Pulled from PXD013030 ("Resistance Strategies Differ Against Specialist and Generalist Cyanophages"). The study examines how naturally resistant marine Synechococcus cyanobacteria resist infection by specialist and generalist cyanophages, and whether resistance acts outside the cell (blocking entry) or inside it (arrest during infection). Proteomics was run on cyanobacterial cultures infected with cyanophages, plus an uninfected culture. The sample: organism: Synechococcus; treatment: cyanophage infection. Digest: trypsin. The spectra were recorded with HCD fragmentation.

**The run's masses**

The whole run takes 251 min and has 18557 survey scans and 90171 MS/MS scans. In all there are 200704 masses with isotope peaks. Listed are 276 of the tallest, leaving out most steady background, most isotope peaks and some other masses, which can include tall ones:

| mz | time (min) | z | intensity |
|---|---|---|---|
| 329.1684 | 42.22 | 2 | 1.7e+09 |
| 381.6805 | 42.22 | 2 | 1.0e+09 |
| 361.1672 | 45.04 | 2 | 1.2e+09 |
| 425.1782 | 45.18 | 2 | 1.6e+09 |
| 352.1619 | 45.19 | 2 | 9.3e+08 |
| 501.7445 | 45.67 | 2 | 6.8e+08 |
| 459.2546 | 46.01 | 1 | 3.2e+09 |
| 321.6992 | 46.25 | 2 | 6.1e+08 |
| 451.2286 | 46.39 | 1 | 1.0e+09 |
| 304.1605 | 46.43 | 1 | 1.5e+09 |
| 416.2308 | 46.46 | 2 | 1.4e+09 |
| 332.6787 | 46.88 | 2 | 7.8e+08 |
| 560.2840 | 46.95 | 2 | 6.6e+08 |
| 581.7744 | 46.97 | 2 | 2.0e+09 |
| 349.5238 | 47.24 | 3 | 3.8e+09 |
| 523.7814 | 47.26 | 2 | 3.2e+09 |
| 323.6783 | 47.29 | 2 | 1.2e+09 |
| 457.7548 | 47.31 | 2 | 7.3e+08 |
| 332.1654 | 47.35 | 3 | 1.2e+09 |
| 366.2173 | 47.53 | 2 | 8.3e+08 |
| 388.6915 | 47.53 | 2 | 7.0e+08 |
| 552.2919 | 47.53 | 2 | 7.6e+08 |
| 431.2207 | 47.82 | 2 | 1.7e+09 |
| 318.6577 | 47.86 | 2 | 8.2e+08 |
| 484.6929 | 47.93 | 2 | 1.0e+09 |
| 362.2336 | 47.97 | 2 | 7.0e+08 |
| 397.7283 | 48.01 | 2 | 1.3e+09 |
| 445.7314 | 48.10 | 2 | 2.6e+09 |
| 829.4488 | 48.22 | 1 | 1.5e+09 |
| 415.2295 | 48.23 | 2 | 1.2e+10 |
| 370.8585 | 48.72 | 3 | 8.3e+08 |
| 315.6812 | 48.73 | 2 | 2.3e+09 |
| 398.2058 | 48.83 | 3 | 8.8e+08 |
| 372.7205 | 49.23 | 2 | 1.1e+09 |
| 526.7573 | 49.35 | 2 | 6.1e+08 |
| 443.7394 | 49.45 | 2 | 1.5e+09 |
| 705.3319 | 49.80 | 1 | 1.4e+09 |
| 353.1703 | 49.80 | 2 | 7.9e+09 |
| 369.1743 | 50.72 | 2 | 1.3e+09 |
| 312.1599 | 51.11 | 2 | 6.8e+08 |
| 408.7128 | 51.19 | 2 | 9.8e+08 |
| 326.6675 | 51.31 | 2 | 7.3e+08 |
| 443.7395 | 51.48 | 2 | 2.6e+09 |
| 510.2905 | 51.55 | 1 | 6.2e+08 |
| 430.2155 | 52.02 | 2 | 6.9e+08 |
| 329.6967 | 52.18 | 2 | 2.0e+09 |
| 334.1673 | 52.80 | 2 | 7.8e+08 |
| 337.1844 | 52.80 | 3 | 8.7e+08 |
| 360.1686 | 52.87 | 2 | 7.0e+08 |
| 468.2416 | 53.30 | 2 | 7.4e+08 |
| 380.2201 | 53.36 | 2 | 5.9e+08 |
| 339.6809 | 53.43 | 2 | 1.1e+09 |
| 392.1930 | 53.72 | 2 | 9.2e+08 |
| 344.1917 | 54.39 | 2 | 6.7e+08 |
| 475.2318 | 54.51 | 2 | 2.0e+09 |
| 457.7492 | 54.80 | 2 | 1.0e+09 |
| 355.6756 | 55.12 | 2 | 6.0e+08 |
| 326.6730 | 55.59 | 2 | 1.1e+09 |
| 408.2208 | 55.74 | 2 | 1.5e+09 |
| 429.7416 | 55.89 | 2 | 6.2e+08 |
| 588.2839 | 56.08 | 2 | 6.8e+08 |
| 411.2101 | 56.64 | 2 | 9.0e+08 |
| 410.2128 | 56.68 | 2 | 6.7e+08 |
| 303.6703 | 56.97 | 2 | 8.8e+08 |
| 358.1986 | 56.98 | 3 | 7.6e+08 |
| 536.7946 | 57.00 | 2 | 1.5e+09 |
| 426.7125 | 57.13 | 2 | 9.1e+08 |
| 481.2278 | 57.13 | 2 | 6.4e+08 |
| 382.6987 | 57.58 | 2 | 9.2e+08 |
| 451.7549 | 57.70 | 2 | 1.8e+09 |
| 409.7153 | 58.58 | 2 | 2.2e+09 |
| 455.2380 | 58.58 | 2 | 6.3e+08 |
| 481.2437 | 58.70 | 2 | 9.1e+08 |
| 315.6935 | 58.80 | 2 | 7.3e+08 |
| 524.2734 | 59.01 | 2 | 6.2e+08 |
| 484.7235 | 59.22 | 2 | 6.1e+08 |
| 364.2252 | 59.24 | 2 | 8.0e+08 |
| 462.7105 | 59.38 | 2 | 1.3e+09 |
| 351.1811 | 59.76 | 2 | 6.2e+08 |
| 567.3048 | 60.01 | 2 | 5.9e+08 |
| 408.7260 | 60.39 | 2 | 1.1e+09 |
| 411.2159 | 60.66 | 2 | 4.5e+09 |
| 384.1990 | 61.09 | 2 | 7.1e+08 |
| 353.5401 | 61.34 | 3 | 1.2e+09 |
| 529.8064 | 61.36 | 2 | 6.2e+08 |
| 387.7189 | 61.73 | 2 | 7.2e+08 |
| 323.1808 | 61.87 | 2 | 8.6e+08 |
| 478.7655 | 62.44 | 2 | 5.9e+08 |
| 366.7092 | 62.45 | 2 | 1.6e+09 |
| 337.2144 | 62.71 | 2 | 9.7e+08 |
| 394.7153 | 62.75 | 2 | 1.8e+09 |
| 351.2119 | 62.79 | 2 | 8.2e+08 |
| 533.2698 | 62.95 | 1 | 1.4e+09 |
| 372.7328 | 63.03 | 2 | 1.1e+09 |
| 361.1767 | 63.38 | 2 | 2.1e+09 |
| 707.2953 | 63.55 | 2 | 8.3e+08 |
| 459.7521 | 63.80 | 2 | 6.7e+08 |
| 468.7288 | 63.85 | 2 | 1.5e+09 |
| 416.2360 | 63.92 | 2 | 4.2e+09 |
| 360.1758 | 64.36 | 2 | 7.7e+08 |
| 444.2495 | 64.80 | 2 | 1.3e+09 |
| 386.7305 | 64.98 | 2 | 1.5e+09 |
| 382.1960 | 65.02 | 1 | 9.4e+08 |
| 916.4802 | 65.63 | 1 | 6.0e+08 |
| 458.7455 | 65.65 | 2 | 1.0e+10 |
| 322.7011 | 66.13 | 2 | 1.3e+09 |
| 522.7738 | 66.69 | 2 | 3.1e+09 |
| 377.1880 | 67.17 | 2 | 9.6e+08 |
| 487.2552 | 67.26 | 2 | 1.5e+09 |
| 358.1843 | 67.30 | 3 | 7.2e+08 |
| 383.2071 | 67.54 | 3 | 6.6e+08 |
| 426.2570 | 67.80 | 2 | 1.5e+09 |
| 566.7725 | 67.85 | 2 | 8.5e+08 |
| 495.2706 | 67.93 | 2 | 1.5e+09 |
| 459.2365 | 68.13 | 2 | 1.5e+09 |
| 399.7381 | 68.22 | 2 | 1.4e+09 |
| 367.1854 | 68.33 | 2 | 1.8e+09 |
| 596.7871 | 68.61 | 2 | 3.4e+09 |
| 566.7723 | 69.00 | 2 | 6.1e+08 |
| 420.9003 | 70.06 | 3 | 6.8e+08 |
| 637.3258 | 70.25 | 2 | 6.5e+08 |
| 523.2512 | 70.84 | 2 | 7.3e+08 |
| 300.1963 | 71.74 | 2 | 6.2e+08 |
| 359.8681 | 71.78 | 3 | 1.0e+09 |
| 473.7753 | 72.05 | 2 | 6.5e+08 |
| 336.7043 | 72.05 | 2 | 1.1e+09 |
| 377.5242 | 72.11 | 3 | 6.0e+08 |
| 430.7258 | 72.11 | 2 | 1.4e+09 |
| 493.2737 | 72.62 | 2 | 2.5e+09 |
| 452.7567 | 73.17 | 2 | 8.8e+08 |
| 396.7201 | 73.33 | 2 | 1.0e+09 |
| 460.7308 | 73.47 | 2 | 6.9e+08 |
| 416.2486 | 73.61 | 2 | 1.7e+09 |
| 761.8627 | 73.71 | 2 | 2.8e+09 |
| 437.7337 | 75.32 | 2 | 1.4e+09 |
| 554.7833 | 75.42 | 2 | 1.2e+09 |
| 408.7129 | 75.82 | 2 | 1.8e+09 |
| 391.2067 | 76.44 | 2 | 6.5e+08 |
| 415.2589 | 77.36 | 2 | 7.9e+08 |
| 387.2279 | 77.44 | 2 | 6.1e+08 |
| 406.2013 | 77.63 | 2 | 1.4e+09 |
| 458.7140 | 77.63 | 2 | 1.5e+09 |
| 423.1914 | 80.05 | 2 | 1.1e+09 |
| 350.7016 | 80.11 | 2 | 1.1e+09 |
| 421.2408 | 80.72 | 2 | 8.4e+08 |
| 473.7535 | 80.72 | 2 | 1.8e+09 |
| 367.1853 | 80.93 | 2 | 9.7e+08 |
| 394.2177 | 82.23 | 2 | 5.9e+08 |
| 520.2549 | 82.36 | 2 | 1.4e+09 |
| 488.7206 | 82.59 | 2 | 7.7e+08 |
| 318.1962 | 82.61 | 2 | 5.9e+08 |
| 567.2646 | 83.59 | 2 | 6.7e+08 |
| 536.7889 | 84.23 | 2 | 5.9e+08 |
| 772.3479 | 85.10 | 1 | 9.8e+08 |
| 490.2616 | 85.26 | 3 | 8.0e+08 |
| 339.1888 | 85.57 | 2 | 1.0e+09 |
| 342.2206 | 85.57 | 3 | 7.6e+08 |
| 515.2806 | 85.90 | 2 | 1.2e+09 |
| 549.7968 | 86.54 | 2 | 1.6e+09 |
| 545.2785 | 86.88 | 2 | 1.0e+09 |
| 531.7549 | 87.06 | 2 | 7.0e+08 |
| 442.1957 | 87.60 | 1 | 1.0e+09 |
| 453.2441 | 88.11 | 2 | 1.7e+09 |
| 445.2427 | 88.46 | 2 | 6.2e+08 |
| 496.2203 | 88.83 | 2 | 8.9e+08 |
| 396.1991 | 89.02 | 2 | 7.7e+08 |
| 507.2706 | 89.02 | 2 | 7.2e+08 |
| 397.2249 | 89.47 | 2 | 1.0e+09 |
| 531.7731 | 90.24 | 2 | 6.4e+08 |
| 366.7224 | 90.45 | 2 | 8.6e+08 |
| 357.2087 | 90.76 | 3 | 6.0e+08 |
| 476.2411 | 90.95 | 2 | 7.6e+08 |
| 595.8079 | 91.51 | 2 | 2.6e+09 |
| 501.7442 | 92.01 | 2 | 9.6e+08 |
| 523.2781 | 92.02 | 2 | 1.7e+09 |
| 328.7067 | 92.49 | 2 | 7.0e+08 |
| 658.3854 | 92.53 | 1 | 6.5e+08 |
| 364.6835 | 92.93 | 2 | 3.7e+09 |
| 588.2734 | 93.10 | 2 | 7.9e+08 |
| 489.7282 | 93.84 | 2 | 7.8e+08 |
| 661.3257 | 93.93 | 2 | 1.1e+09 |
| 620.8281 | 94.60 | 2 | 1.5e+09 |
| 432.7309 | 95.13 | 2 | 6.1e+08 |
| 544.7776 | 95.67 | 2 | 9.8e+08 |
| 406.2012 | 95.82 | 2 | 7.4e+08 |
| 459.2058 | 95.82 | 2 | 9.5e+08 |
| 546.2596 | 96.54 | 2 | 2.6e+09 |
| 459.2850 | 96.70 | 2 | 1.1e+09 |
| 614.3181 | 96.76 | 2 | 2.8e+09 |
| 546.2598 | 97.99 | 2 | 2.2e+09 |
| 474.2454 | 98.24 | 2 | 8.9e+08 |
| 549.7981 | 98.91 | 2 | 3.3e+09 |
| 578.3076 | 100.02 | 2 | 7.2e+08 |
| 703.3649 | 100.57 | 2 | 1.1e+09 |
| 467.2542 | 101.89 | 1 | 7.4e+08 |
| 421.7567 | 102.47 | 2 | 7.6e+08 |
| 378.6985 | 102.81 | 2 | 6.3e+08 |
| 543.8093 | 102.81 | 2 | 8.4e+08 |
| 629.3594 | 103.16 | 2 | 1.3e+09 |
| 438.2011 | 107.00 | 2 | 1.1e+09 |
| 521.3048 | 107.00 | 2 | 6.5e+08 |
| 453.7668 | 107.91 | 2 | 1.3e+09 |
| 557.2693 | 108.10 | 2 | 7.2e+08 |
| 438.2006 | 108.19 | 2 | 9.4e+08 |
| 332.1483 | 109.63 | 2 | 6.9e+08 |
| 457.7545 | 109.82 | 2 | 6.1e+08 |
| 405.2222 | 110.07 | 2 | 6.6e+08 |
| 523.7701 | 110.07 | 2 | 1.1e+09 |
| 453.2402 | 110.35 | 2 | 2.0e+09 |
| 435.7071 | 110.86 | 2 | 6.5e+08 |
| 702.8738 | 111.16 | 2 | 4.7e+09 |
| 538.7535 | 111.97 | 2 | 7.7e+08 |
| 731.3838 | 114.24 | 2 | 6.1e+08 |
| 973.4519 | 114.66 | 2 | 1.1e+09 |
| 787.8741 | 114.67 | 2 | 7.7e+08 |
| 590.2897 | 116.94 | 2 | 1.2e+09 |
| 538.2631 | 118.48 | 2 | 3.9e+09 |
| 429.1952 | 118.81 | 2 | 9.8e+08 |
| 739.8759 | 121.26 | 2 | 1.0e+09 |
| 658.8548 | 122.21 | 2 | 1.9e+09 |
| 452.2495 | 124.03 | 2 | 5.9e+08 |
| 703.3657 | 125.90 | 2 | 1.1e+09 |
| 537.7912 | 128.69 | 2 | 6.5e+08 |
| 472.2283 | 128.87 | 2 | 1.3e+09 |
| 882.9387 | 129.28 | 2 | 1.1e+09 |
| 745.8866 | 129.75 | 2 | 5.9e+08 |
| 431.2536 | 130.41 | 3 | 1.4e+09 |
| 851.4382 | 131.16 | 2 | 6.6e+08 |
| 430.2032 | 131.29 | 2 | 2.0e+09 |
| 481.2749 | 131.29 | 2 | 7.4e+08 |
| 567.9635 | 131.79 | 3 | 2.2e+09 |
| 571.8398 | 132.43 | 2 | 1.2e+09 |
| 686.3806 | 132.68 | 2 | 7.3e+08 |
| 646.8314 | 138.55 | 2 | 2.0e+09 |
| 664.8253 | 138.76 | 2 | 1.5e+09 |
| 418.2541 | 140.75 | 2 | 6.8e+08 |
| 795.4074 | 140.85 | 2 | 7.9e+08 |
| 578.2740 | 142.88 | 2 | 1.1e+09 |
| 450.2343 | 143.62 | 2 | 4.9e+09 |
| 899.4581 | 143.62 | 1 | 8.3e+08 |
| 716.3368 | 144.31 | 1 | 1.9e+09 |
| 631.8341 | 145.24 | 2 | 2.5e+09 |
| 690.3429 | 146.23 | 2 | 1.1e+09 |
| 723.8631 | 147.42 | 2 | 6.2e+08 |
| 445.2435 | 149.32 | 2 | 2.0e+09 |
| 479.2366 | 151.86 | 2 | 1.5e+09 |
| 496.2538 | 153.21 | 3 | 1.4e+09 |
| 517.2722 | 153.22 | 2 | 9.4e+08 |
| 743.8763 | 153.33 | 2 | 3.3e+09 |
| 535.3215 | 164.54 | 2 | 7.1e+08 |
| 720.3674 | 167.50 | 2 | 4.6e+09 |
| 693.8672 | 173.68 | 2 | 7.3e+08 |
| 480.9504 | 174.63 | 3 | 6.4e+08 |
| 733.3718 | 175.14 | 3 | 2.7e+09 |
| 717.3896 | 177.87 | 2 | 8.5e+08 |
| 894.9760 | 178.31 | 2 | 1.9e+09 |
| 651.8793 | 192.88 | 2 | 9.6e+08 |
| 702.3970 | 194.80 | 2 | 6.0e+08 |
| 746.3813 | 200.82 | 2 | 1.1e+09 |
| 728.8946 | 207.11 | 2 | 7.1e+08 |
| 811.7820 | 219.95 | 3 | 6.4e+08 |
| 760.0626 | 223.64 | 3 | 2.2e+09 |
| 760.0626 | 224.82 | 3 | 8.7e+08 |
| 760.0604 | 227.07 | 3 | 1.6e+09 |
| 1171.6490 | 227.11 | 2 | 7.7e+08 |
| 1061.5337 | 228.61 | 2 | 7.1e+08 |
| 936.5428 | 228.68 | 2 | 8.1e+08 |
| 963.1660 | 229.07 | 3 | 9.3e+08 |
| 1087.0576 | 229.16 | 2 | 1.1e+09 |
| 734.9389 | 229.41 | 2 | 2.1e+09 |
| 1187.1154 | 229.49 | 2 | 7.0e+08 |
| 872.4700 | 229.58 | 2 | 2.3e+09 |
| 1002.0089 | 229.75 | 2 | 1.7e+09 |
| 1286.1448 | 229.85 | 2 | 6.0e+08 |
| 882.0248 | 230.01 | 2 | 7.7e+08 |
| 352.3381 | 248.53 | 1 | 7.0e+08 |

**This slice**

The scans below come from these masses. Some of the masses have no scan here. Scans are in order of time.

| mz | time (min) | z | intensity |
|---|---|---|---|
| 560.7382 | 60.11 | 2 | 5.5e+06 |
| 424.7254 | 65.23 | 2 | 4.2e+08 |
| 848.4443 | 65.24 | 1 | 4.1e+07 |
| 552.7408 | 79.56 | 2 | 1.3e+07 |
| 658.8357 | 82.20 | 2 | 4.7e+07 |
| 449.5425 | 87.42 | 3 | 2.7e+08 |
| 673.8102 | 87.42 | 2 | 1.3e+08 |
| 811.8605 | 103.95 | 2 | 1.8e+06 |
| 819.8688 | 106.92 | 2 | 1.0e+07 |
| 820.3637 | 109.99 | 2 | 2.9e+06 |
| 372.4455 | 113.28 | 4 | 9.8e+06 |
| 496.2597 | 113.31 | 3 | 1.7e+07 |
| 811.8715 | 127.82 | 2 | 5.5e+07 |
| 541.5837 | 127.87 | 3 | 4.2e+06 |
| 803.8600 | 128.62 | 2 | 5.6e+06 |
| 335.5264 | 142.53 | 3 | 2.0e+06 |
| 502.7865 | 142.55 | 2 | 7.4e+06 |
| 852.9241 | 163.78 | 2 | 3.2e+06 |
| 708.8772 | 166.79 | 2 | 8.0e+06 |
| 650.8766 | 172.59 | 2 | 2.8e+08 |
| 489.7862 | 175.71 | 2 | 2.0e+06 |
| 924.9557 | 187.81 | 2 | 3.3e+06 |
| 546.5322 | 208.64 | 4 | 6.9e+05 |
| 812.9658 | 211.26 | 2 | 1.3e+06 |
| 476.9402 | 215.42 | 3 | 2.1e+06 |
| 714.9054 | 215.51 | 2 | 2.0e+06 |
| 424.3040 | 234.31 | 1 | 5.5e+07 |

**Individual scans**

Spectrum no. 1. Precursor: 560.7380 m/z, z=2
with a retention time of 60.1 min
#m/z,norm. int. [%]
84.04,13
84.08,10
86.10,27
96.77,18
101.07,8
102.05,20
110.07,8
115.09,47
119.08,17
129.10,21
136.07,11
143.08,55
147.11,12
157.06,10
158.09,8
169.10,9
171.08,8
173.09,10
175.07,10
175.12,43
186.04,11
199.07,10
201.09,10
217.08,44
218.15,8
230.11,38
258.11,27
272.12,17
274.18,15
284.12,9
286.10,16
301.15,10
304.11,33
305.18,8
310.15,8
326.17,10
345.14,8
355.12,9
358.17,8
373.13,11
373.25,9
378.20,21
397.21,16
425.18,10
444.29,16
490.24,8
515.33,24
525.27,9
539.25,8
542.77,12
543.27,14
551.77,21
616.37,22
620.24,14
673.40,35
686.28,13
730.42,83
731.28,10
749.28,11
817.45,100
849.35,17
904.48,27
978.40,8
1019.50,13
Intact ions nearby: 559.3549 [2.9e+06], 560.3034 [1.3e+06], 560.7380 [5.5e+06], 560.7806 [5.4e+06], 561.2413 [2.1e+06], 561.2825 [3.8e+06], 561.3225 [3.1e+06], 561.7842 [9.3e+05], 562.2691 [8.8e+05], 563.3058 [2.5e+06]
Top hit: AAEYM(ox)THAPN (prob. 99%)
Annotation: y2 = 230.11, y3 = 301.15, y5 = 539.25, y6 = 686.28, y7 = 849.35, y7(2+) = 425.18, y8 = 978.40, b2 = 143.08, b3 = 272.12, y3-NH3 = 284.12, a2 = 115.09, int THA = 310.15, imm E-H2O = 84.04, imm E = 102.05, imm H = 110.07, imm Y = 136.07

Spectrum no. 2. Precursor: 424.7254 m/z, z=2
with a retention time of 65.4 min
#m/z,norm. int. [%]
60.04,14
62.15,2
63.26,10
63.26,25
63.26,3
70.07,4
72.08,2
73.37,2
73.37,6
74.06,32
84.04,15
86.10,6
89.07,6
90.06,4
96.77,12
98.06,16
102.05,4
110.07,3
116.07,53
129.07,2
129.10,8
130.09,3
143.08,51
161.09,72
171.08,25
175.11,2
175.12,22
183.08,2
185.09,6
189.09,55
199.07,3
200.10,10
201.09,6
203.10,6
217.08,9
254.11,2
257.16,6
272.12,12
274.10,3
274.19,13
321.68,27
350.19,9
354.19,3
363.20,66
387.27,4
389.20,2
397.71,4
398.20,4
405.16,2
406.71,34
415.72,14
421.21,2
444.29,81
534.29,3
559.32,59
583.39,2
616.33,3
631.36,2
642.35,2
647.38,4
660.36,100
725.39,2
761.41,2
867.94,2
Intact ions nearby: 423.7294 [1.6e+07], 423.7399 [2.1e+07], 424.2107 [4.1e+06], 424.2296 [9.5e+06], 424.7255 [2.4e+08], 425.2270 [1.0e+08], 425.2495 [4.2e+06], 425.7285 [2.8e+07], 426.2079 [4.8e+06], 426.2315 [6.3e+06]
Top hit: STTDGLVR (prob. 99%)
Annotation: y1 = 175.12, y2 = 274.19, y3 = 387.27, y4 = 444.29, y5 = 559.32, y6 = 660.36, y7 = 761.41, b2 = 189.09, b4 = 405.16, y2-NH3 = 257.16, y6-H2O = 642.35, y6-H2O(2+) = 321.68, b2-H2O = 171.08, b3-H2O = 272.12, a1 = 60.04, a2 = 161.09, precursor-H2O(2+) = 415.72, int TT-CO = 175.11, int TT-H2O = 185.09, int TD-H2O = 199.07, int TT = 203.10, int TD = 217.08, int TDG = 274.10, imm V = 72.08, imm T = 74.06, imm L/I = 86.10

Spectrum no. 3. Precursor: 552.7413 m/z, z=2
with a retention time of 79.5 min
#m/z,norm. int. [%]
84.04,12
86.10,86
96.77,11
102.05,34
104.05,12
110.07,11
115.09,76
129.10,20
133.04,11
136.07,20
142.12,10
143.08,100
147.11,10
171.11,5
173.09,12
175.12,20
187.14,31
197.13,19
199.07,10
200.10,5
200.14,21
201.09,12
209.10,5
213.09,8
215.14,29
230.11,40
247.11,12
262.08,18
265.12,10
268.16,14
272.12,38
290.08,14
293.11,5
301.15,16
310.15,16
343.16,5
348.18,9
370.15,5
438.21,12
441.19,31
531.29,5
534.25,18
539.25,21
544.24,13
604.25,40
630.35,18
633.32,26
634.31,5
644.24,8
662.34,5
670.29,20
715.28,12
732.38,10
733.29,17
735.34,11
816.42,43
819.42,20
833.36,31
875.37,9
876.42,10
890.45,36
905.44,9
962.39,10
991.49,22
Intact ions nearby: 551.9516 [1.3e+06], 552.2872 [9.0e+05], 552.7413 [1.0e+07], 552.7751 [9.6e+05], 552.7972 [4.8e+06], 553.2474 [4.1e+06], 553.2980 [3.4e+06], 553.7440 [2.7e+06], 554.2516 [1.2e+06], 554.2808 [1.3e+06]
Against scan 1, this peptide measures about 15.99 Da lighter. The peaks in common include that scan's b2, b3, y2, y3 and y5. Shifted by that mass: that scan's y6 to 670.29, y7 to 833.36, y8 to 962.39.
Top hit: AAEYMTHAPN (prob. 99%)
Annotation: y2 = 230.11, y3 = 301.15, y4 = 438.21, y5 = 539.25, y6 = 670.29, y7 = 833.36, y8 = 962.39, b2 = 143.08, b3 = 272.12, b8 = 875.37, y2-NH3 = 213.09, a2 = 115.09, int THA = 310.15, int MTH = 370.15, int MTHA = 441.19, imm E-H2O = 84.04, imm E = 102.05, imm M = 104.05, imm H = 110.07, imm Y = 136.07

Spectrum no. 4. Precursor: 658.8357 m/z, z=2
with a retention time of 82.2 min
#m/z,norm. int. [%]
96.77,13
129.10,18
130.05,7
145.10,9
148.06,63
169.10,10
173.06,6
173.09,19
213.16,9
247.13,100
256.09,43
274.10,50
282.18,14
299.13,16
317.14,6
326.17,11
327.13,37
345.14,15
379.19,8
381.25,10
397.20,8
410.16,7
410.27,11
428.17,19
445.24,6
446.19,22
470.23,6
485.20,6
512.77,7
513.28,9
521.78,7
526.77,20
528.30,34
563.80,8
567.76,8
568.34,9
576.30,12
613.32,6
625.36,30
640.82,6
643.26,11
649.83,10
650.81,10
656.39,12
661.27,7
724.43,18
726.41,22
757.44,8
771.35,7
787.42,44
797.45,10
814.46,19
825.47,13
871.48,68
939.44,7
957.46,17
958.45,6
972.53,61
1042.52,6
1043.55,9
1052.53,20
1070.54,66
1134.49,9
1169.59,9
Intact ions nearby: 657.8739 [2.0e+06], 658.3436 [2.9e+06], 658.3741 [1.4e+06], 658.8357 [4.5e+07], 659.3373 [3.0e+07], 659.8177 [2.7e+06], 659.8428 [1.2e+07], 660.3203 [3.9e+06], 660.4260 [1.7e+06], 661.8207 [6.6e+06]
Top hit: GDTATGGTKPAIVE (prob. 99%)
Annotation: y1 = 148.06, y2 = 247.13, y5 = 528.30, y6 = 656.39, y7 = 757.44, y8 = 814.46, y9 = 871.48, y10 = 972.53, b2 = 173.06, b3 = 274.10, b4 = 345.14, b5 = 446.19, b8 = 661.27, b11 = 957.46, b12 = 1070.54, y1-H2O = 130.05, y11-H2O(2+) = 513.28, y12-H2O(2+) = 563.80, b3-H2O = 256.09, b4-H2O = 327.13, b5-H2O = 428.17, b6-H2O = 485.20, b8-H2O = 643.26, b9-H2O = 771.35, b11-H2O = 939.44, b11-H2O(2+) = 470.23, b12-H2O = 1052.53, b12-H2O(2+) = 526.77, b13-H2O(2+) = 576.30, a4 = 317.14, precursor-H2O(2+) = 649.83, int TA-CO = 145.10, int PA = 169.10, int TA = 173.09, int IV = 213.16, int PAI = 282.18, int PAIV = 381.25, int KPAI = 410.27

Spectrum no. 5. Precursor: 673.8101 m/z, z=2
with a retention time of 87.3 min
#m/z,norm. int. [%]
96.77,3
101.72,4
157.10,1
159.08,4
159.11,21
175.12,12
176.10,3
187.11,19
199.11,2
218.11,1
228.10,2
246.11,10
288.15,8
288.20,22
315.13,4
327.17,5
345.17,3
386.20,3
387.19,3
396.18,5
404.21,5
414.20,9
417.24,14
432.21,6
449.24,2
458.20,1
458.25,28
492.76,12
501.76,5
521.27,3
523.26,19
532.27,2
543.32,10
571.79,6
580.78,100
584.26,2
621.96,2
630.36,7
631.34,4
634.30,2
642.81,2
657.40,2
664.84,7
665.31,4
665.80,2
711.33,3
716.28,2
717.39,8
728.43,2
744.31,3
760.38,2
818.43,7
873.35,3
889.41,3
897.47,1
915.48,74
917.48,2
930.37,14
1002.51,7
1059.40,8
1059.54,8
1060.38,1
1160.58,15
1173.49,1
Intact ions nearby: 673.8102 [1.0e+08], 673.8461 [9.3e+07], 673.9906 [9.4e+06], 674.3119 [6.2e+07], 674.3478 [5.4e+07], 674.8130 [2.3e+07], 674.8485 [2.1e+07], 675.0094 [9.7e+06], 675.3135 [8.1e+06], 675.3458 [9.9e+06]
Top hit: ADDREEVDQ(deam)LR (prob. 99%)
Annotation: y1 = 175.12, y2 = 288.20, y3 = 417.24, y4 = 532.27, y5 = 631.34, y6 = 760.38, y7 = 889.41, y8(2+) = 523.26, y9(2+) = 580.78, b4 = 458.20, b6 = 716.28, b8 = 930.37, a2 = 159.08

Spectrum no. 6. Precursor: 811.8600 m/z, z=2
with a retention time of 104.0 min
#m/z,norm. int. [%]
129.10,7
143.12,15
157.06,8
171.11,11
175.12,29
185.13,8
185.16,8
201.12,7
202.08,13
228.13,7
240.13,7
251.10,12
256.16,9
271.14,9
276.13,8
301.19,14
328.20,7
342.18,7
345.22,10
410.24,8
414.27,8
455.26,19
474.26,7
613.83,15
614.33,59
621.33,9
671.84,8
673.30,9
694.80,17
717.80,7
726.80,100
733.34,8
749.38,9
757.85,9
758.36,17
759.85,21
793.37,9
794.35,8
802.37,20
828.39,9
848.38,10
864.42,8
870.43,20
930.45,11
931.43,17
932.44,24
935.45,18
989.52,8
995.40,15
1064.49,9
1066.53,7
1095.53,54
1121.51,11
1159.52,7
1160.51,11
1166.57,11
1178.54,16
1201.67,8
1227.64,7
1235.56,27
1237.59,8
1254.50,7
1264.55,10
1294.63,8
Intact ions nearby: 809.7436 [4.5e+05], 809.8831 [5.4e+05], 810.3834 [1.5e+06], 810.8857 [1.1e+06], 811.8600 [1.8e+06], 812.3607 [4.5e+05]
Top hit: AVPTC(cam)VM(ox)DSNDLER (prob. 85%)
Annotation: y1 = 175.12, y6 = 733.34, y7 = 848.38, y8 = 995.40, y10 = 1254.50, y12(2+) = 726.80, b2 = 171.11, y12-CH4SO(2+) = 694.80, y12-H2O(2+) = 717.80, a2 = 143.12

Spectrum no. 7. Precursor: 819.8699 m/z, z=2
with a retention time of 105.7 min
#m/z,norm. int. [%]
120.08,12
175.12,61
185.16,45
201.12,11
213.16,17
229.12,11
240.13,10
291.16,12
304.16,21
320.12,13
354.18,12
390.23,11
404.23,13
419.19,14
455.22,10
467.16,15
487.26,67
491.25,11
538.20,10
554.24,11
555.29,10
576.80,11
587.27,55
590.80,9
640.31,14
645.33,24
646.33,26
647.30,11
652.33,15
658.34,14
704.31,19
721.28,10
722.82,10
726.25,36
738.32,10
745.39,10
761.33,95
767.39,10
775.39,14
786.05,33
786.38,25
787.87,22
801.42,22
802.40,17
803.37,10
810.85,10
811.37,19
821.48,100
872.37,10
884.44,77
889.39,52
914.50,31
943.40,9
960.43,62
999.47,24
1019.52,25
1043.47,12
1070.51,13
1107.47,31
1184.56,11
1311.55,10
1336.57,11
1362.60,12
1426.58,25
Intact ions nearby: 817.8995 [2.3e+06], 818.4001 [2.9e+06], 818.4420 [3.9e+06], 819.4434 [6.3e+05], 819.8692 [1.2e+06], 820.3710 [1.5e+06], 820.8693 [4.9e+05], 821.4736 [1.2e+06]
Top hit: VIDGFM(ox)AQGGC(cam)PNTR (prob. 99%)
Annotation: y1 = 175.12, y4 = 487.26, y5 = 647.30, y6 = 704.31, y7 = 761.33, y8 = 889.39, y9 = 960.43, y10 = 1107.47, y10(2+) = 554.24, y12 = 1311.55, y13 = 1426.58, b2 = 213.16, y8-NH3 = 872.37, y9-NH3 = 943.40, a2 = 185.16, precursor-CH4SO(2+) = 787.87, precursor-H2O(2+) = 810.85, precursor-NH3(2+) = 811.37, int DGF = 320.12, int DGFM(ox) = 467.16, imm F = 120.08

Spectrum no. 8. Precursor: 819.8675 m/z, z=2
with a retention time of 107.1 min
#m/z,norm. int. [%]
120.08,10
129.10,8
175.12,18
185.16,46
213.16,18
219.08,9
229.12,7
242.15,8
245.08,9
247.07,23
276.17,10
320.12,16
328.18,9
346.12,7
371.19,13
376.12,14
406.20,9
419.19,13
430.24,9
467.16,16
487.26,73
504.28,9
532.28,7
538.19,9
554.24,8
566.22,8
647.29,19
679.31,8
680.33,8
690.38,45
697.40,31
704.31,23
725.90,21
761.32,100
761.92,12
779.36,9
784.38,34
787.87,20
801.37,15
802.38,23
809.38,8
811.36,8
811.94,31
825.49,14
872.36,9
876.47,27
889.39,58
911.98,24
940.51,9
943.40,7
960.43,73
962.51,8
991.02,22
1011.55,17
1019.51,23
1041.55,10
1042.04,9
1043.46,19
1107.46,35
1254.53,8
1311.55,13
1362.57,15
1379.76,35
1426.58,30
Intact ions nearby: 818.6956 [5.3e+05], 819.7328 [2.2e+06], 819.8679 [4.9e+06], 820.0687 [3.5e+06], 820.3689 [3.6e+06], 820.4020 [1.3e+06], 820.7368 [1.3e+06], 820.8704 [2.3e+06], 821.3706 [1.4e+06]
Same precursor as scan 7. Recurring here: that scan's y5, y6, y8, y9, y10, y10(2+), y12 and y13.
Top hit: VIDGFM(ox)AQGGC(cam)PNTR (prob. 99%)
Annotation: y1 = 175.12, y2 = 276.17, y4 = 487.26, y5 = 647.29, y6 = 704.31, y8 = 889.39, y9 = 960.43, y10 = 1107.46, y10(2+) = 554.24, y11 = 1254.53, y12 = 1311.55, y13 = 1426.58, b2 = 213.16, b3 = 328.18, b5 = 532.28, b6 = 679.31, y8-NH3 = 872.36, y9-NH3 = 943.40, y10-CH4SO = 1043.46, y13-CH4SO = 1362.57, a2 = 185.16, a5 = 504.28, precursor-CH4SO(2+) = 787.87, int M(ox)A = 219.08, int ID = 229.12, int DGF = 320.12, int DGFM(ox) = 467.16, imm F = 120.08

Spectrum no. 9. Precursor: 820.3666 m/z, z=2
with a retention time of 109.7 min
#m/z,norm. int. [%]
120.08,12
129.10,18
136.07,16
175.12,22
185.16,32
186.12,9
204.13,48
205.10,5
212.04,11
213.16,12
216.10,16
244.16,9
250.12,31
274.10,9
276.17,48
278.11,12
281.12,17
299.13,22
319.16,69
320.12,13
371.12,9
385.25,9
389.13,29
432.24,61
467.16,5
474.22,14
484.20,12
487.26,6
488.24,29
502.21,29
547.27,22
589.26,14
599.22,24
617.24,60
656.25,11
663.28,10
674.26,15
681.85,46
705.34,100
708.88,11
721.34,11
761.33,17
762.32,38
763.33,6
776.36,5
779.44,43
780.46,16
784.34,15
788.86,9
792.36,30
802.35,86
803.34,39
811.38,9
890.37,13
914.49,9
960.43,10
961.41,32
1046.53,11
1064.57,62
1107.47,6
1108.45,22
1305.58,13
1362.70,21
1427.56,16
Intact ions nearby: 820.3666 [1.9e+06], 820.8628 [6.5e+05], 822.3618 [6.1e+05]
Compared with scan 7, the neutral mass is about 0.99 Da heavier. Shared peaks include that scan's b2 and y1. Moved by the same mass: scan 7's y4 to 488.24, y7 to 762.32, y8 to 890.37, y9 to 961.41, y10 to 1108.45.
Top hit: VIDGFM(ox)AQGGC(cam)PN(deam)TR (prob. 90%)
Annotation: y1 = 175.12, y2 = 276.17, y4 = 488.24, y7 = 762.32, y8 = 890.37, y9 = 961.41, y10 = 1108.45, y13 = 1427.56, b2 = 213.16, a2 = 185.16, imm F = 120.08

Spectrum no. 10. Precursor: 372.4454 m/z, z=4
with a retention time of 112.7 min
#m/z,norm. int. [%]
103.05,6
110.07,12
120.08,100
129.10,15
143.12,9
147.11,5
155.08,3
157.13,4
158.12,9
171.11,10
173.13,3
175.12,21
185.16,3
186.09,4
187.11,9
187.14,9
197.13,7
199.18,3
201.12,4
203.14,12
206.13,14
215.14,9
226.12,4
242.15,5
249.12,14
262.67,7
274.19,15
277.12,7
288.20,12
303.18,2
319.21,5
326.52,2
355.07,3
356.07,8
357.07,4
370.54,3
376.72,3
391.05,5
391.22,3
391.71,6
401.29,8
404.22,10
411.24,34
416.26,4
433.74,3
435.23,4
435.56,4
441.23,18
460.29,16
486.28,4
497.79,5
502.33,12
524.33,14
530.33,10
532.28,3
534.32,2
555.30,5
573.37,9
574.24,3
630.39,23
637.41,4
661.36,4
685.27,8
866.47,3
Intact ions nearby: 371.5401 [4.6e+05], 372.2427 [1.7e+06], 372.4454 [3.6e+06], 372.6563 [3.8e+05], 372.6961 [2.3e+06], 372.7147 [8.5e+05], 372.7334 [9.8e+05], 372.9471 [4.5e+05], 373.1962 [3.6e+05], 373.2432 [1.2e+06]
Top hit: FETDKNDLLHVR (prob. 99%)
Annotation: y1 = 175.12, y2 = 274.19, y3 = 411.24, y3(2+) = 206.13, y4 = 524.33, y4(2+) = 262.67, y5 = 637.41, y5(2+) = 319.21, y6(2+) = 376.72, y7 = 866.47, y7(2+) = 433.74, y8(2+) = 497.79, y9(2+) = 555.30, y9(3+) = 370.54, y10(3+) = 404.22, b2 = 277.12, a2 = 249.12, imm H = 110.07, imm F = 120.08

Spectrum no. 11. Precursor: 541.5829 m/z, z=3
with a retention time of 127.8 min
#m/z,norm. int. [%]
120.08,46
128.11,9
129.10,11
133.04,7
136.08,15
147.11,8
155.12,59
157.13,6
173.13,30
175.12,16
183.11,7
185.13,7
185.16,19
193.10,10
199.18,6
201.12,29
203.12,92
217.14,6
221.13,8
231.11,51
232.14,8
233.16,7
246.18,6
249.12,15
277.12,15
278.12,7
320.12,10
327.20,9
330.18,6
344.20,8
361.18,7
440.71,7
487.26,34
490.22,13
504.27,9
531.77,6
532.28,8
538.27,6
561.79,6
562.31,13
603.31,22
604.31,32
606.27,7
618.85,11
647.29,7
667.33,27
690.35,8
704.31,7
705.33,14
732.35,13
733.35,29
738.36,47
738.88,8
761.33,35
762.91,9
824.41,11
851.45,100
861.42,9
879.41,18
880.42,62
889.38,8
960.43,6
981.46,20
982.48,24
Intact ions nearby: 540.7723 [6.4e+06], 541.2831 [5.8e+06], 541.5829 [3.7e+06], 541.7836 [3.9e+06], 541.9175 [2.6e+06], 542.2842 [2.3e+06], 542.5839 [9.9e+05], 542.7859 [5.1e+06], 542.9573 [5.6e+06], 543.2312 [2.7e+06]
Against scan 8, the neutral mass is about 15.99 Da lighter. The peaks in common include scan 8's b5, y1, y4, y5, y6, y8 and y9.
Top hit: VIDGFMAQGGC(cam)PNTR (prob. 99%)
Annotation: y1 = 175.12, y4 = 487.26, y5 = 647.29, y6 = 704.31, y7 = 761.33, y8 = 889.38, y9 = 960.43, b5 = 532.28, a2 = 185.16, imm F = 120.08, imm C(cam) = 133.04

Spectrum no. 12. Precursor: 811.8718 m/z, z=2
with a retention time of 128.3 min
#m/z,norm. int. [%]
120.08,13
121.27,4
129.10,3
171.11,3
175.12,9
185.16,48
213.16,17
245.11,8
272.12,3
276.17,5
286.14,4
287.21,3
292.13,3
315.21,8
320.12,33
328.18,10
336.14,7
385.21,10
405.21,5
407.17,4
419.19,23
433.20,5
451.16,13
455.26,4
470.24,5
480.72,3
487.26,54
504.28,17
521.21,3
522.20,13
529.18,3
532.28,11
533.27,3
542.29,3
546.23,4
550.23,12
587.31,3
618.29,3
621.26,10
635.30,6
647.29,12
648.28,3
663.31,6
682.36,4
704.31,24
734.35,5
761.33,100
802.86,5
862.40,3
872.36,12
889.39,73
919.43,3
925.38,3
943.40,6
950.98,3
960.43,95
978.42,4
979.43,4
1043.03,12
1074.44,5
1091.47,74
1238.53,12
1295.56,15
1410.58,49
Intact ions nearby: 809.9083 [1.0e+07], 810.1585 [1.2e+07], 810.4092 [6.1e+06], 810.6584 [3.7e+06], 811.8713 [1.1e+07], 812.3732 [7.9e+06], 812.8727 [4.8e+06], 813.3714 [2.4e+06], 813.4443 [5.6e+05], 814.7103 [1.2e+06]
Same neutral mass as scan 11, at another charge and at about the same time. The peaks in common include scan 11's b5, y1, y4, y5, y6, y7, y8 and y9.
Top hit: VIDGFMAQGGC(cam)PNTR (prob. 99%)
Annotation: y1 = 175.12, y2 = 276.17, y4 = 487.26, y5 = 647.29, y6 = 704.31, y7 = 761.33, y8 = 889.39, y9 = 960.43, y9(2+) = 480.72, y10 = 1091.47, y10(2+) = 546.23, y11 = 1238.53, y12 = 1295.56, y12(2+) = 648.28, y13 = 1410.58, b2 = 213.16, b3 = 328.18, b4 = 385.21, b5 = 532.28, b6 = 663.31, b7 = 734.35, b8 = 862.40, b9 = 919.43, y4-NH3 = 470.24, y8-NH3 = 872.36, y9-NH3 = 943.40, y10-NH3 = 1074.44, a2 = 185.16, a5 = 504.28, precursor-H2O(2+) = 802.86, int IDG = 286.14, int DGF = 320.12, int GFM = 336.14, int GFMA = 407.17, int IDGF = 433.20, int DGFM = 451.16, imm F = 120.08

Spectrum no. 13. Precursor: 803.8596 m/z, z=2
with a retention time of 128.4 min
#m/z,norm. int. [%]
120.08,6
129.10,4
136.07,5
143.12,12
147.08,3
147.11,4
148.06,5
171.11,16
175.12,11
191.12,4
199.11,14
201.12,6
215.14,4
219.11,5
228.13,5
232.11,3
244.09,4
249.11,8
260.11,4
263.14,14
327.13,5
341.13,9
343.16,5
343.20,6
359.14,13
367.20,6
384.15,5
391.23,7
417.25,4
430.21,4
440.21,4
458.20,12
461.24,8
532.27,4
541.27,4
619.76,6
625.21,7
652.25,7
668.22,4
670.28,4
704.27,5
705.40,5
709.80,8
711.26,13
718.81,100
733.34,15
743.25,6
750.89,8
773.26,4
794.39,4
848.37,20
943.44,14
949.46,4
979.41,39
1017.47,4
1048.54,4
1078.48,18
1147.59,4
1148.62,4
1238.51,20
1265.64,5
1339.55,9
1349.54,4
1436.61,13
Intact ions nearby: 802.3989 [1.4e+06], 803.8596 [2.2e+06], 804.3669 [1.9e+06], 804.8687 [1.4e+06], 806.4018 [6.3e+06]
Relative to scan 6, the neutral mass is about 16.00 Da lighter. Shared peaks include scan 6's b2, y1, y6 and y7. Shifted by that mass, divided by the ion's charge: that scan's y8 to 979.41, y10 to 1238.51, y12(2+) to 718.81.
Top hit: AVPTC(cam)VMDSNDLER (prob. 99%)
Annotation: y1 = 175.12, y3 = 417.25, y4 = 532.27, y6 = 733.34, y7 = 848.37, y8 = 979.41, y9 = 1078.48, y10 = 1238.51, y10(2+) = 619.76, y11 = 1339.55, y11(2+) = 670.28, y12 = 1436.61, y12(2+) = 718.81, b2 = 171.11, y12-H2O(2+) = 709.80, a2 = 143.12, int PT = 199.11, int C(cam)V-CO = 232.11, int C(cam)V = 260.11, int PTC(cam)-H2O = 341.13, int NDL = 343.16, int PTC(cam) = 359.14, int VPTC(cam) = 458.20, int PTC(cam)VMD = 704.27

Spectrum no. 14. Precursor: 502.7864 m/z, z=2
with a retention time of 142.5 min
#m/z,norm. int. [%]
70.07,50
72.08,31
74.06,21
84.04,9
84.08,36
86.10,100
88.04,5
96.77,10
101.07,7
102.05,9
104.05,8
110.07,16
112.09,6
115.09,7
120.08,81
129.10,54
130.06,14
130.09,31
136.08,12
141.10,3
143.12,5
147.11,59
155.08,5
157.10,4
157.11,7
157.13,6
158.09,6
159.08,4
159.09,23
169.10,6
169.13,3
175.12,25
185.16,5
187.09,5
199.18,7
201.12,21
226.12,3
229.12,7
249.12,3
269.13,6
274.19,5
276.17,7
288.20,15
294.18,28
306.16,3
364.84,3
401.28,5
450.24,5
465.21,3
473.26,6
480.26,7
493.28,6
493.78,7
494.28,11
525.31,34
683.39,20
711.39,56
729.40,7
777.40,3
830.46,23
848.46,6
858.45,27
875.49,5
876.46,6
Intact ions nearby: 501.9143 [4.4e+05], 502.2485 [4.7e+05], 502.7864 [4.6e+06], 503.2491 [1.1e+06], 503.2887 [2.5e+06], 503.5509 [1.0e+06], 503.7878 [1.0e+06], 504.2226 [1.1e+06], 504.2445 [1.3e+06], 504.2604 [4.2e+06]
Top hit: RPSLAWFK (prob. 95%)
Annotation: y1 = 147.11, y2 = 294.18, y3 = 480.26, y7 = 848.46, b5 = 525.31, b6 = 711.39, b7 = 858.45, y1-H2O = 129.10, y1-NH3 = 130.09, y2-H2O = 276.17, a6 = 683.39, a7 = 830.46, precursor-H2O(2+) = 493.78, precursor-NH3(2+) = 494.28, int SL = 201.12, imm P = 70.07, imm K-NH3 = 84.08, imm L/I = 86.10, imm R-NH3 = 112.09, imm F = 120.08, imm W = 159.09

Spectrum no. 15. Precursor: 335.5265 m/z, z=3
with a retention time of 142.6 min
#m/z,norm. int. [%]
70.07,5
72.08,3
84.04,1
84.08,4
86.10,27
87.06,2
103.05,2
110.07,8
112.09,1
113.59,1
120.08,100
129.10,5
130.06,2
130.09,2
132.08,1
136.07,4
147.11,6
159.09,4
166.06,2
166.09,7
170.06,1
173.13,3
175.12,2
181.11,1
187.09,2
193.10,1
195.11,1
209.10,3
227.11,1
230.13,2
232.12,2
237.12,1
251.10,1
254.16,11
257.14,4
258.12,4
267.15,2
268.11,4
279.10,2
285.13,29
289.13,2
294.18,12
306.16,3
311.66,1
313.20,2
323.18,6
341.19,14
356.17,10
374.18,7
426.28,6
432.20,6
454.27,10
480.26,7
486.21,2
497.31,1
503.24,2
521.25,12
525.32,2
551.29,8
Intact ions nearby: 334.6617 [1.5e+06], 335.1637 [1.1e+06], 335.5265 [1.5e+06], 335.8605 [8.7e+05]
The same neutral mass as scan 14, at another charge and at about the same time. Shared peaks include scan 14's b5, y1, y2 and y3.
Top hit: RPSLAWFK (prob. 99%)
Annotation: y1 = 147.11, y2 = 294.18, y3 = 480.26, y4 = 551.29, b2 = 254.16, b3 = 341.19, b4 = 454.27, b5 = 525.32, y1-H2O = 129.10, y1-NH3 = 130.09, y3-NH3(2+) = 232.12, b3-H2O = 323.18, a3 = 313.20, a4 = 426.28, a5 = 497.31, int AW-CO = 230.13, int AW = 258.12, imm P = 70.07, imm K-NH3 = 84.08, imm L/I = 86.10, imm R-NH3 = 112.09, imm F = 120.08, imm W = 159.09

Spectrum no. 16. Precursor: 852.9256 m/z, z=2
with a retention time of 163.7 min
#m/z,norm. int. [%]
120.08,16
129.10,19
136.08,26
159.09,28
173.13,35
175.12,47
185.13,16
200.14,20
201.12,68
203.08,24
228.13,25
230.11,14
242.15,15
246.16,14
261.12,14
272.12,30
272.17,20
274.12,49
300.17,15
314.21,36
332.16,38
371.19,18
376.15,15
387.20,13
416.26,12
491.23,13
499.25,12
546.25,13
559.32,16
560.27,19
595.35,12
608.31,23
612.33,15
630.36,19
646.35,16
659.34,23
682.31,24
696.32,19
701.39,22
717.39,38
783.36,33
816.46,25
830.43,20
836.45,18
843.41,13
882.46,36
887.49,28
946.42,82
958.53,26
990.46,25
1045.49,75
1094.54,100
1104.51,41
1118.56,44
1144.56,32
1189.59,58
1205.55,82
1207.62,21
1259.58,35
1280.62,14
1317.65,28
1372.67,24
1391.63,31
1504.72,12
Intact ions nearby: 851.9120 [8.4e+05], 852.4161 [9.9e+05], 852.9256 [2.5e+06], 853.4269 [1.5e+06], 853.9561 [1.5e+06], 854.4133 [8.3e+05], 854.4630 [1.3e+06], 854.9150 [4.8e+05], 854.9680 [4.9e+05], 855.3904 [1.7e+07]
Top hit: TVLWTNC(cam)EAAAEIAR (prob. 90%)
Annotation: y1 = 175.12, y2 = 246.16, y5 = 559.32, y6 = 630.36, y7 = 701.39, y8 = 830.43, y9 = 990.46, y10 = 1104.51, y11 = 1205.55, y12 = 1391.63, y12(2+) = 696.32, y13 = 1504.72, b2 = 201.12, b3 = 314.21, a2 = 173.13, int EAA = 272.12, imm W = 159.09

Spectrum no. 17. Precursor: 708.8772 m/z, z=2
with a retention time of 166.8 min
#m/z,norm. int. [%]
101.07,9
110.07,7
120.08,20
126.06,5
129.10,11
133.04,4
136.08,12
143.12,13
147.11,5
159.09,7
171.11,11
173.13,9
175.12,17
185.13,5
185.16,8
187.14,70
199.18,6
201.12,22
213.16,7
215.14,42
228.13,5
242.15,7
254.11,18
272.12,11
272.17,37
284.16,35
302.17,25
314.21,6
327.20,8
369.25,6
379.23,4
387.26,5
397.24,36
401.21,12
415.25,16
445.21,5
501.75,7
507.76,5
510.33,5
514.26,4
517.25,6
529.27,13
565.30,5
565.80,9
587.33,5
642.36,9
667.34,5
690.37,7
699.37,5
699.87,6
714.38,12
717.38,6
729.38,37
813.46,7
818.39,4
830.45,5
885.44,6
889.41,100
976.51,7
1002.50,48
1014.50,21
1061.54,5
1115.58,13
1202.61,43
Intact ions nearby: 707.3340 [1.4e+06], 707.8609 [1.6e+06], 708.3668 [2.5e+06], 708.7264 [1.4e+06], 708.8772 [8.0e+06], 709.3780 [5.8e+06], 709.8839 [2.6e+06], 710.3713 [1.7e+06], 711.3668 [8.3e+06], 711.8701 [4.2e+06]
Top hit: TLSLIC(cam)SIQEPR (prob. 99%)
Annotation: y1 = 175.12, y2 = 272.17, y3 = 401.21, y4 = 529.27, y5 = 642.36, y6 = 729.38, y7 = 889.41, y7(2+) = 445.21, y8 = 1002.50, y8(2+) = 501.75, y9 = 1115.58, y10 = 1202.61, b2 = 215.14, b3 = 302.17, b4 = 415.25, b3-H2O = 284.16, b4-H2O = 397.24, b5-H2O = 510.33, a2 = 187.14, a4 = 387.26, precursor-H2O(2+) = 699.87, int LS-CO = 173.13, int LS = 201.12, int IQ = 242.15, int LSL = 314.21, imm Q = 101.07, imm C(cam) = 133.04

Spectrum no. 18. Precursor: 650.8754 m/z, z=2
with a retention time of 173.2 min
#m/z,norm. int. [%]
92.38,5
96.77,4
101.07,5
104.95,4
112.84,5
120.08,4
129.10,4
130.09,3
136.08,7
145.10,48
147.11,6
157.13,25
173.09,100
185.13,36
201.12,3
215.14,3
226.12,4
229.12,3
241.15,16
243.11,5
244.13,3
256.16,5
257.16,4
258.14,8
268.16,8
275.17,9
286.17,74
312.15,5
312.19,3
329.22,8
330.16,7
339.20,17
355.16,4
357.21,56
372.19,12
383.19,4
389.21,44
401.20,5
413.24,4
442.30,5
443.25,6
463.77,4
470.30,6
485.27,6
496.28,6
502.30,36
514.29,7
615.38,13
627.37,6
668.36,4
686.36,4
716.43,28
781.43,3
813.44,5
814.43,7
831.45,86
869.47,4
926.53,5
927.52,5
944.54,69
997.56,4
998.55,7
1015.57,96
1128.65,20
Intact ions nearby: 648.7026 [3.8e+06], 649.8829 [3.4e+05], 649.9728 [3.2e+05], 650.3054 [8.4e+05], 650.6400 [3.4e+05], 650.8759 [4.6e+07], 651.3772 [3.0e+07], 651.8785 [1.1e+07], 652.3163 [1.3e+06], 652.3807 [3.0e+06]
Top hit: TAIAIDTIINQK (prob. 75%); else TAIAIDTILNQK (prob. 20%)
Mass alone cannot separate the I and L versions.
Annotation for the leading candidate: y1 = 147.11, y2 = 275.17, y3 = 389.21, y4 = 502.30, y5 = 615.38, y6 = 716.43, y7 = 831.45, y8 = 944.54, y9 = 1015.57, y10 = 1128.65, b2 = 173.09, b3 = 286.17, b4 = 357.21, b5 = 470.30, y1-H2O = 129.10, y1-NH3 = 130.09, y2-H2O = 257.16, y2-NH3 = 258.14, y3-NH3 = 372.19, y4-NH3 = 485.27, y7-H2O = 813.44, y7-NH3 = 814.43, y8-H2O = 926.53, y8-NH3 = 927.52, y8-H2O(2+) = 463.77, y9-H2O = 997.56, y9-NH3 = 998.55, b3-H2O = 268.16, b4-H2O = 339.20, b7-H2O = 668.36, b8-H2O = 781.43, a2 = 145.10, a4 = 329.22, a5 = 442.30, int AI-CO = 157.13, int AI = 185.13, int ID-CO = 201.12, int TI = 215.14, int ID = 229.12, int NQ = 243.11, int AIA = 256.16, int IDT-H2O = 312.15, int IDT = 330.16, int AIDT = 401.20, int IAID = 413.24, int IDTI = 443.25, imm Q = 101.07

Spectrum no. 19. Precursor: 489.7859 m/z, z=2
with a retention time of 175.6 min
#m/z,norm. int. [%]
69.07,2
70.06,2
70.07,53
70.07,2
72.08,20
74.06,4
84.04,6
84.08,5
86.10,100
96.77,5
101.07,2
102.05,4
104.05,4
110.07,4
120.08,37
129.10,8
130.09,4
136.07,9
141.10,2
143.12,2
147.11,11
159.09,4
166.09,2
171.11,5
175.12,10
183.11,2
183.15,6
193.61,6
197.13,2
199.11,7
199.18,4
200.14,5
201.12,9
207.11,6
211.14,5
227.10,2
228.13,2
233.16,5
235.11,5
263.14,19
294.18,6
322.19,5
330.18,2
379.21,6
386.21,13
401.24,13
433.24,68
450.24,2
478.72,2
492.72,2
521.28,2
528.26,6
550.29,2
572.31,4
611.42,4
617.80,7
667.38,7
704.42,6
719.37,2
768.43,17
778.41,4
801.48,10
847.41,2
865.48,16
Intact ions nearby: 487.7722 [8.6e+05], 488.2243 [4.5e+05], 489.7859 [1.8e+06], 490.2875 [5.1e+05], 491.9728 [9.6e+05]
Top hit: IPTLM(ox)IFK (prob. 50%); else IPTLM(ox)LFK (prob. 50%)
Mass alone cannot separate the I and L versions.
Annotation for the leading candidate: y1 = 147.11, y2 = 294.18, y5 = 667.38, y6 = 768.43, y7 = 865.48, y7(2+) = 433.24, b2 = 211.14, b5 = 572.31, y1-H2O = 129.10, y1-NH3 = 130.09, y7-CH4SO = 801.48, y7-CH4SO(2+) = 401.24, a2 = 183.15, int PT-CO = 171.11, int PT = 199.11, int LM(ox)IF = 521.28, imm P = 70.07, imm T = 74.06, imm K-NH3 = 84.08, imm L/I = 86.10, imm M = 104.05, imm F = 120.08

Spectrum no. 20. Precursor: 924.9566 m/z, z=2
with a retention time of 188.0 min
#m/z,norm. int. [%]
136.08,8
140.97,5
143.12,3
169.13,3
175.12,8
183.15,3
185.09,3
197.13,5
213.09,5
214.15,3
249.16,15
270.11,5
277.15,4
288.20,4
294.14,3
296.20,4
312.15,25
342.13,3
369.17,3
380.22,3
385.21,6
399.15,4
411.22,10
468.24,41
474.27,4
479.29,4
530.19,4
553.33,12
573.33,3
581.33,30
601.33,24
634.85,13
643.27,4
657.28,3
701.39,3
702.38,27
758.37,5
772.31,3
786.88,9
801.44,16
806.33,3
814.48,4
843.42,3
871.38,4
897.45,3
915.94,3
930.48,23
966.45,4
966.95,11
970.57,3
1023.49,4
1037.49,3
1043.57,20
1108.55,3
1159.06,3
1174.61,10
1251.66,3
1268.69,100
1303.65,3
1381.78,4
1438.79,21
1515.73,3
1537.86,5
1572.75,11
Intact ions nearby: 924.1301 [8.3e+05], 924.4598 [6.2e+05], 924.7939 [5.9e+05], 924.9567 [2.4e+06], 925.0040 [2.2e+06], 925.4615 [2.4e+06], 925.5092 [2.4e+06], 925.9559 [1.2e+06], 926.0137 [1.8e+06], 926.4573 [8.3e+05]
Top hit: YIGPDEMLEVTPESIR (prob. 99%)
Annotation: y1 = 175.12, y2 = 288.20, y5 = 601.33, y6 = 702.38, y7 = 801.44, y8 = 930.48, y9 = 1043.57, y10 = 1174.61, y11 = 1303.65, y13 = 1515.73, y13(2+) = 758.37, y14 = 1572.75, y14(2+) = 786.88, y15(2+) = 843.42, b2 = 277.15, b7 = 806.33, b6-H2O = 657.28, a2 = 249.16, precursor-H2O(2+) = 915.94, int GPD = 270.11, int PDE = 342.13, int GPDE = 399.15, imm Y = 136.08

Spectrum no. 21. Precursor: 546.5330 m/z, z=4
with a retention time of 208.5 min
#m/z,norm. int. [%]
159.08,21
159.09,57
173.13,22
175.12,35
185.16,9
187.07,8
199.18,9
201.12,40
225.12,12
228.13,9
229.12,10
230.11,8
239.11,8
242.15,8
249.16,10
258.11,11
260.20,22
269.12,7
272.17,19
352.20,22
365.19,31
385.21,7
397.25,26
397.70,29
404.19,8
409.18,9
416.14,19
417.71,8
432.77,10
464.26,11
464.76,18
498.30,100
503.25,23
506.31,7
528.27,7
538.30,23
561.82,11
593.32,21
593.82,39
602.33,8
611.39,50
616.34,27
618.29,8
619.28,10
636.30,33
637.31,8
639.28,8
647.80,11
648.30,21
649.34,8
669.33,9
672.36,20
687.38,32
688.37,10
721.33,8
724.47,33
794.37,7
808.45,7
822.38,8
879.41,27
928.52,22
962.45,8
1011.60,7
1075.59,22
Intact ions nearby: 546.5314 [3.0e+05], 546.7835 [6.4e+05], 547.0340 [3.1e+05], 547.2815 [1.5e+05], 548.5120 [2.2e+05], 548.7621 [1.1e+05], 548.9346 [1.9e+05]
Top hit: LNHVGDWGTQFGM(ox)LITHLK (prob. 99%)
Annotation: y2 = 260.20, y3 = 397.25, y4 = 498.30, y5 = 611.39, y6 = 724.47, y8 = 928.52, y8(2+) = 464.76, y9 = 1075.59, y9(2+) = 538.30, y10(2+) = 602.33, b2 = 228.13, b3 = 365.19, b4 = 464.26, b6 = 636.30, b7 = 822.38, b8 = 879.41, b17(2+) = 962.45, y8-CH4SO(2+) = 432.77, y9-CH4SO = 1011.60, y10-H2O(2+) = 593.32, y10-NH3(2+) = 593.82, y12-H2O(2+) = 672.36, b6-H2O = 618.29, b6-NH3 = 619.28, b12-H2O(2+) = 647.80, b12-NH3(2+) = 648.30, b13-H2O(2+) = 721.33, int GT = 159.08, int TQ = 230.11, int TH = 239.11, int ITH = 352.20, int HVGD = 409.18, imm W = 159.09

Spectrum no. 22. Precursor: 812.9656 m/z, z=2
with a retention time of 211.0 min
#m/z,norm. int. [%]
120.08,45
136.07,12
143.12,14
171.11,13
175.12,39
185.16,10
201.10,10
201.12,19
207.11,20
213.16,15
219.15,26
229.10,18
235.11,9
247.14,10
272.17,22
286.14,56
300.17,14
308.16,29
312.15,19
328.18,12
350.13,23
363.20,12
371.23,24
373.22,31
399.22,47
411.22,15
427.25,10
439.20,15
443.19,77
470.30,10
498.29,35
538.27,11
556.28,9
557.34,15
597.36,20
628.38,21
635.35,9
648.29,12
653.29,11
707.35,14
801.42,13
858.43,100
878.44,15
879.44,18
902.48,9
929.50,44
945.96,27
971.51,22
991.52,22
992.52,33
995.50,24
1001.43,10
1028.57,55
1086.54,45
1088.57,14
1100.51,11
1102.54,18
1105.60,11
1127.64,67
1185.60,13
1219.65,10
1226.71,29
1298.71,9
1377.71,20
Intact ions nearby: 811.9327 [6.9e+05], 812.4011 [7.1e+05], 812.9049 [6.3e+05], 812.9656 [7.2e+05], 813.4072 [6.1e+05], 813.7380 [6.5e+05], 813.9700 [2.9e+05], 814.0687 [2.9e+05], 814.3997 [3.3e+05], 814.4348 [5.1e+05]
Top hit: AVDIVVVDSVAALTPR (prob. 50%); else AVDLVVVDSVAALTPR (prob. 50%)
Mass alone cannot separate the I and L versions.
Annotation for the leading candidate: y1 = 175.12, y2 = 272.17, y3 = 373.22, y5 = 557.34, y6 = 628.38, y9 = 929.50, y10 = 1028.57, y11 = 1127.64, y12 = 1226.71, b2 = 171.11, b3 = 286.14, b4 = 399.22, b5 = 498.29, b6 = 597.36, a2 = 143.12, a4 = 371.23, a5 = 470.30, int VDI = 328.18, int VDIV = 427.25

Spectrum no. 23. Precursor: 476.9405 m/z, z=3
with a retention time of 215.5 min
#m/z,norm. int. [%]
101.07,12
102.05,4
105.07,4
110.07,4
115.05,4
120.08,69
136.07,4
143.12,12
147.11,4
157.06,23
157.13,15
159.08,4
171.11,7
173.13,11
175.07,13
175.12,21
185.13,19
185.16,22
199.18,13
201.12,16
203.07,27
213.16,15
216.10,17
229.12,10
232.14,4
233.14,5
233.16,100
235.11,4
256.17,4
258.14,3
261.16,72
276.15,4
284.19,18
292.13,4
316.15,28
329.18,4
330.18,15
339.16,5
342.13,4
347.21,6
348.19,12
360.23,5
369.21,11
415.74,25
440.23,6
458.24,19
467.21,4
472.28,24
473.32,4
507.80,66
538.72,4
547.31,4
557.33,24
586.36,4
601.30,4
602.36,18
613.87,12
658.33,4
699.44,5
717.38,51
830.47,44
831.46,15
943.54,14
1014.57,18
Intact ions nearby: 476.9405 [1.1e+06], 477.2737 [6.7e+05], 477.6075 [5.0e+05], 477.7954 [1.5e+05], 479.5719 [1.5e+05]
Top hit: SDLVALIDELGKR (prob. 99%)
Annotation: y1 = 175.12, y3 = 360.23, y4 = 473.32, y5 = 602.36, y6 = 717.38, y7 = 830.47, y7(2+) = 415.74, y8 = 943.54, y8(2+) = 472.28, y9 = 1014.57, y9(2+) = 507.80, y10(2+) = 557.33, y11(2+) = 613.87, b2 = 203.07, b3 = 316.15, a2 = 175.07, int LVA = 284.19, imm E = 102.05

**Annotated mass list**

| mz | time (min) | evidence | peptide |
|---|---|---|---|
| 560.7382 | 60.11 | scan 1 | AAEYM(ox)THAPN |
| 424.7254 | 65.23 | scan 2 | STTDGLVR |
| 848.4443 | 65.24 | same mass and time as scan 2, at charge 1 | STTDGLVR |
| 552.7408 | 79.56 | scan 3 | AAEYMTHAPN |
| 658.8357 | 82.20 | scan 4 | GDTATGGTKPAIVE |
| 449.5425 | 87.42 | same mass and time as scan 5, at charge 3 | ADDREEVDQ(deam)LR |
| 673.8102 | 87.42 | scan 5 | ADDREEVDQ(deam)LR |
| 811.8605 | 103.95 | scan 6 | AVPTC(cam)VM(ox)DSNDLER |
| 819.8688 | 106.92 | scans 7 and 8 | VIDGFM(ox)AQGGC(cam)PNTR |
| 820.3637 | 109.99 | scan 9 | VIDGFM(ox)AQGGC(cam)PN(deam)TR |
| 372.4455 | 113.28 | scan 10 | FETDKNDLLHVR |
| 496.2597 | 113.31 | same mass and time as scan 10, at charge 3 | FETDKNDLLHVR |
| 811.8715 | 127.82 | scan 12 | VIDGFMAQGGC(cam)PNTR |
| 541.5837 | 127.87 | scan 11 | VIDGFMAQGGC(cam)PNTR |
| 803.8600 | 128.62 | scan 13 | AVPTC(cam)VMDSNDLER |
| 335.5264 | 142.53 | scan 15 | RPSLAWFK |
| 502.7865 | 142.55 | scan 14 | RPSLAWFK |
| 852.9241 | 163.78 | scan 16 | TVLWTNC(cam)EAAAEIAR |
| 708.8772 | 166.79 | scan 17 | TLSLIC(cam)SIQEPR |
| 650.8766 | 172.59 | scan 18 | TAIAIDTIINQK (I or L uncertain) |
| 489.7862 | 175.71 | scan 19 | IPTLM(ox)IFK (I or L uncertain) |
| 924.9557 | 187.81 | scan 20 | YIGPDEMLEVTPESIR |
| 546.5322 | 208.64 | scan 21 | LNHVGDWGTQFGM(ox)LITHLK |
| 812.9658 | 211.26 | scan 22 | AVDIVVVDSVAALTPR (I or L uncertain) |
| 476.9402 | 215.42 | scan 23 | SDLVALIDELGKR |
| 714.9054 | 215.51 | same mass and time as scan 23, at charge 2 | SDLVALIDELGKR |
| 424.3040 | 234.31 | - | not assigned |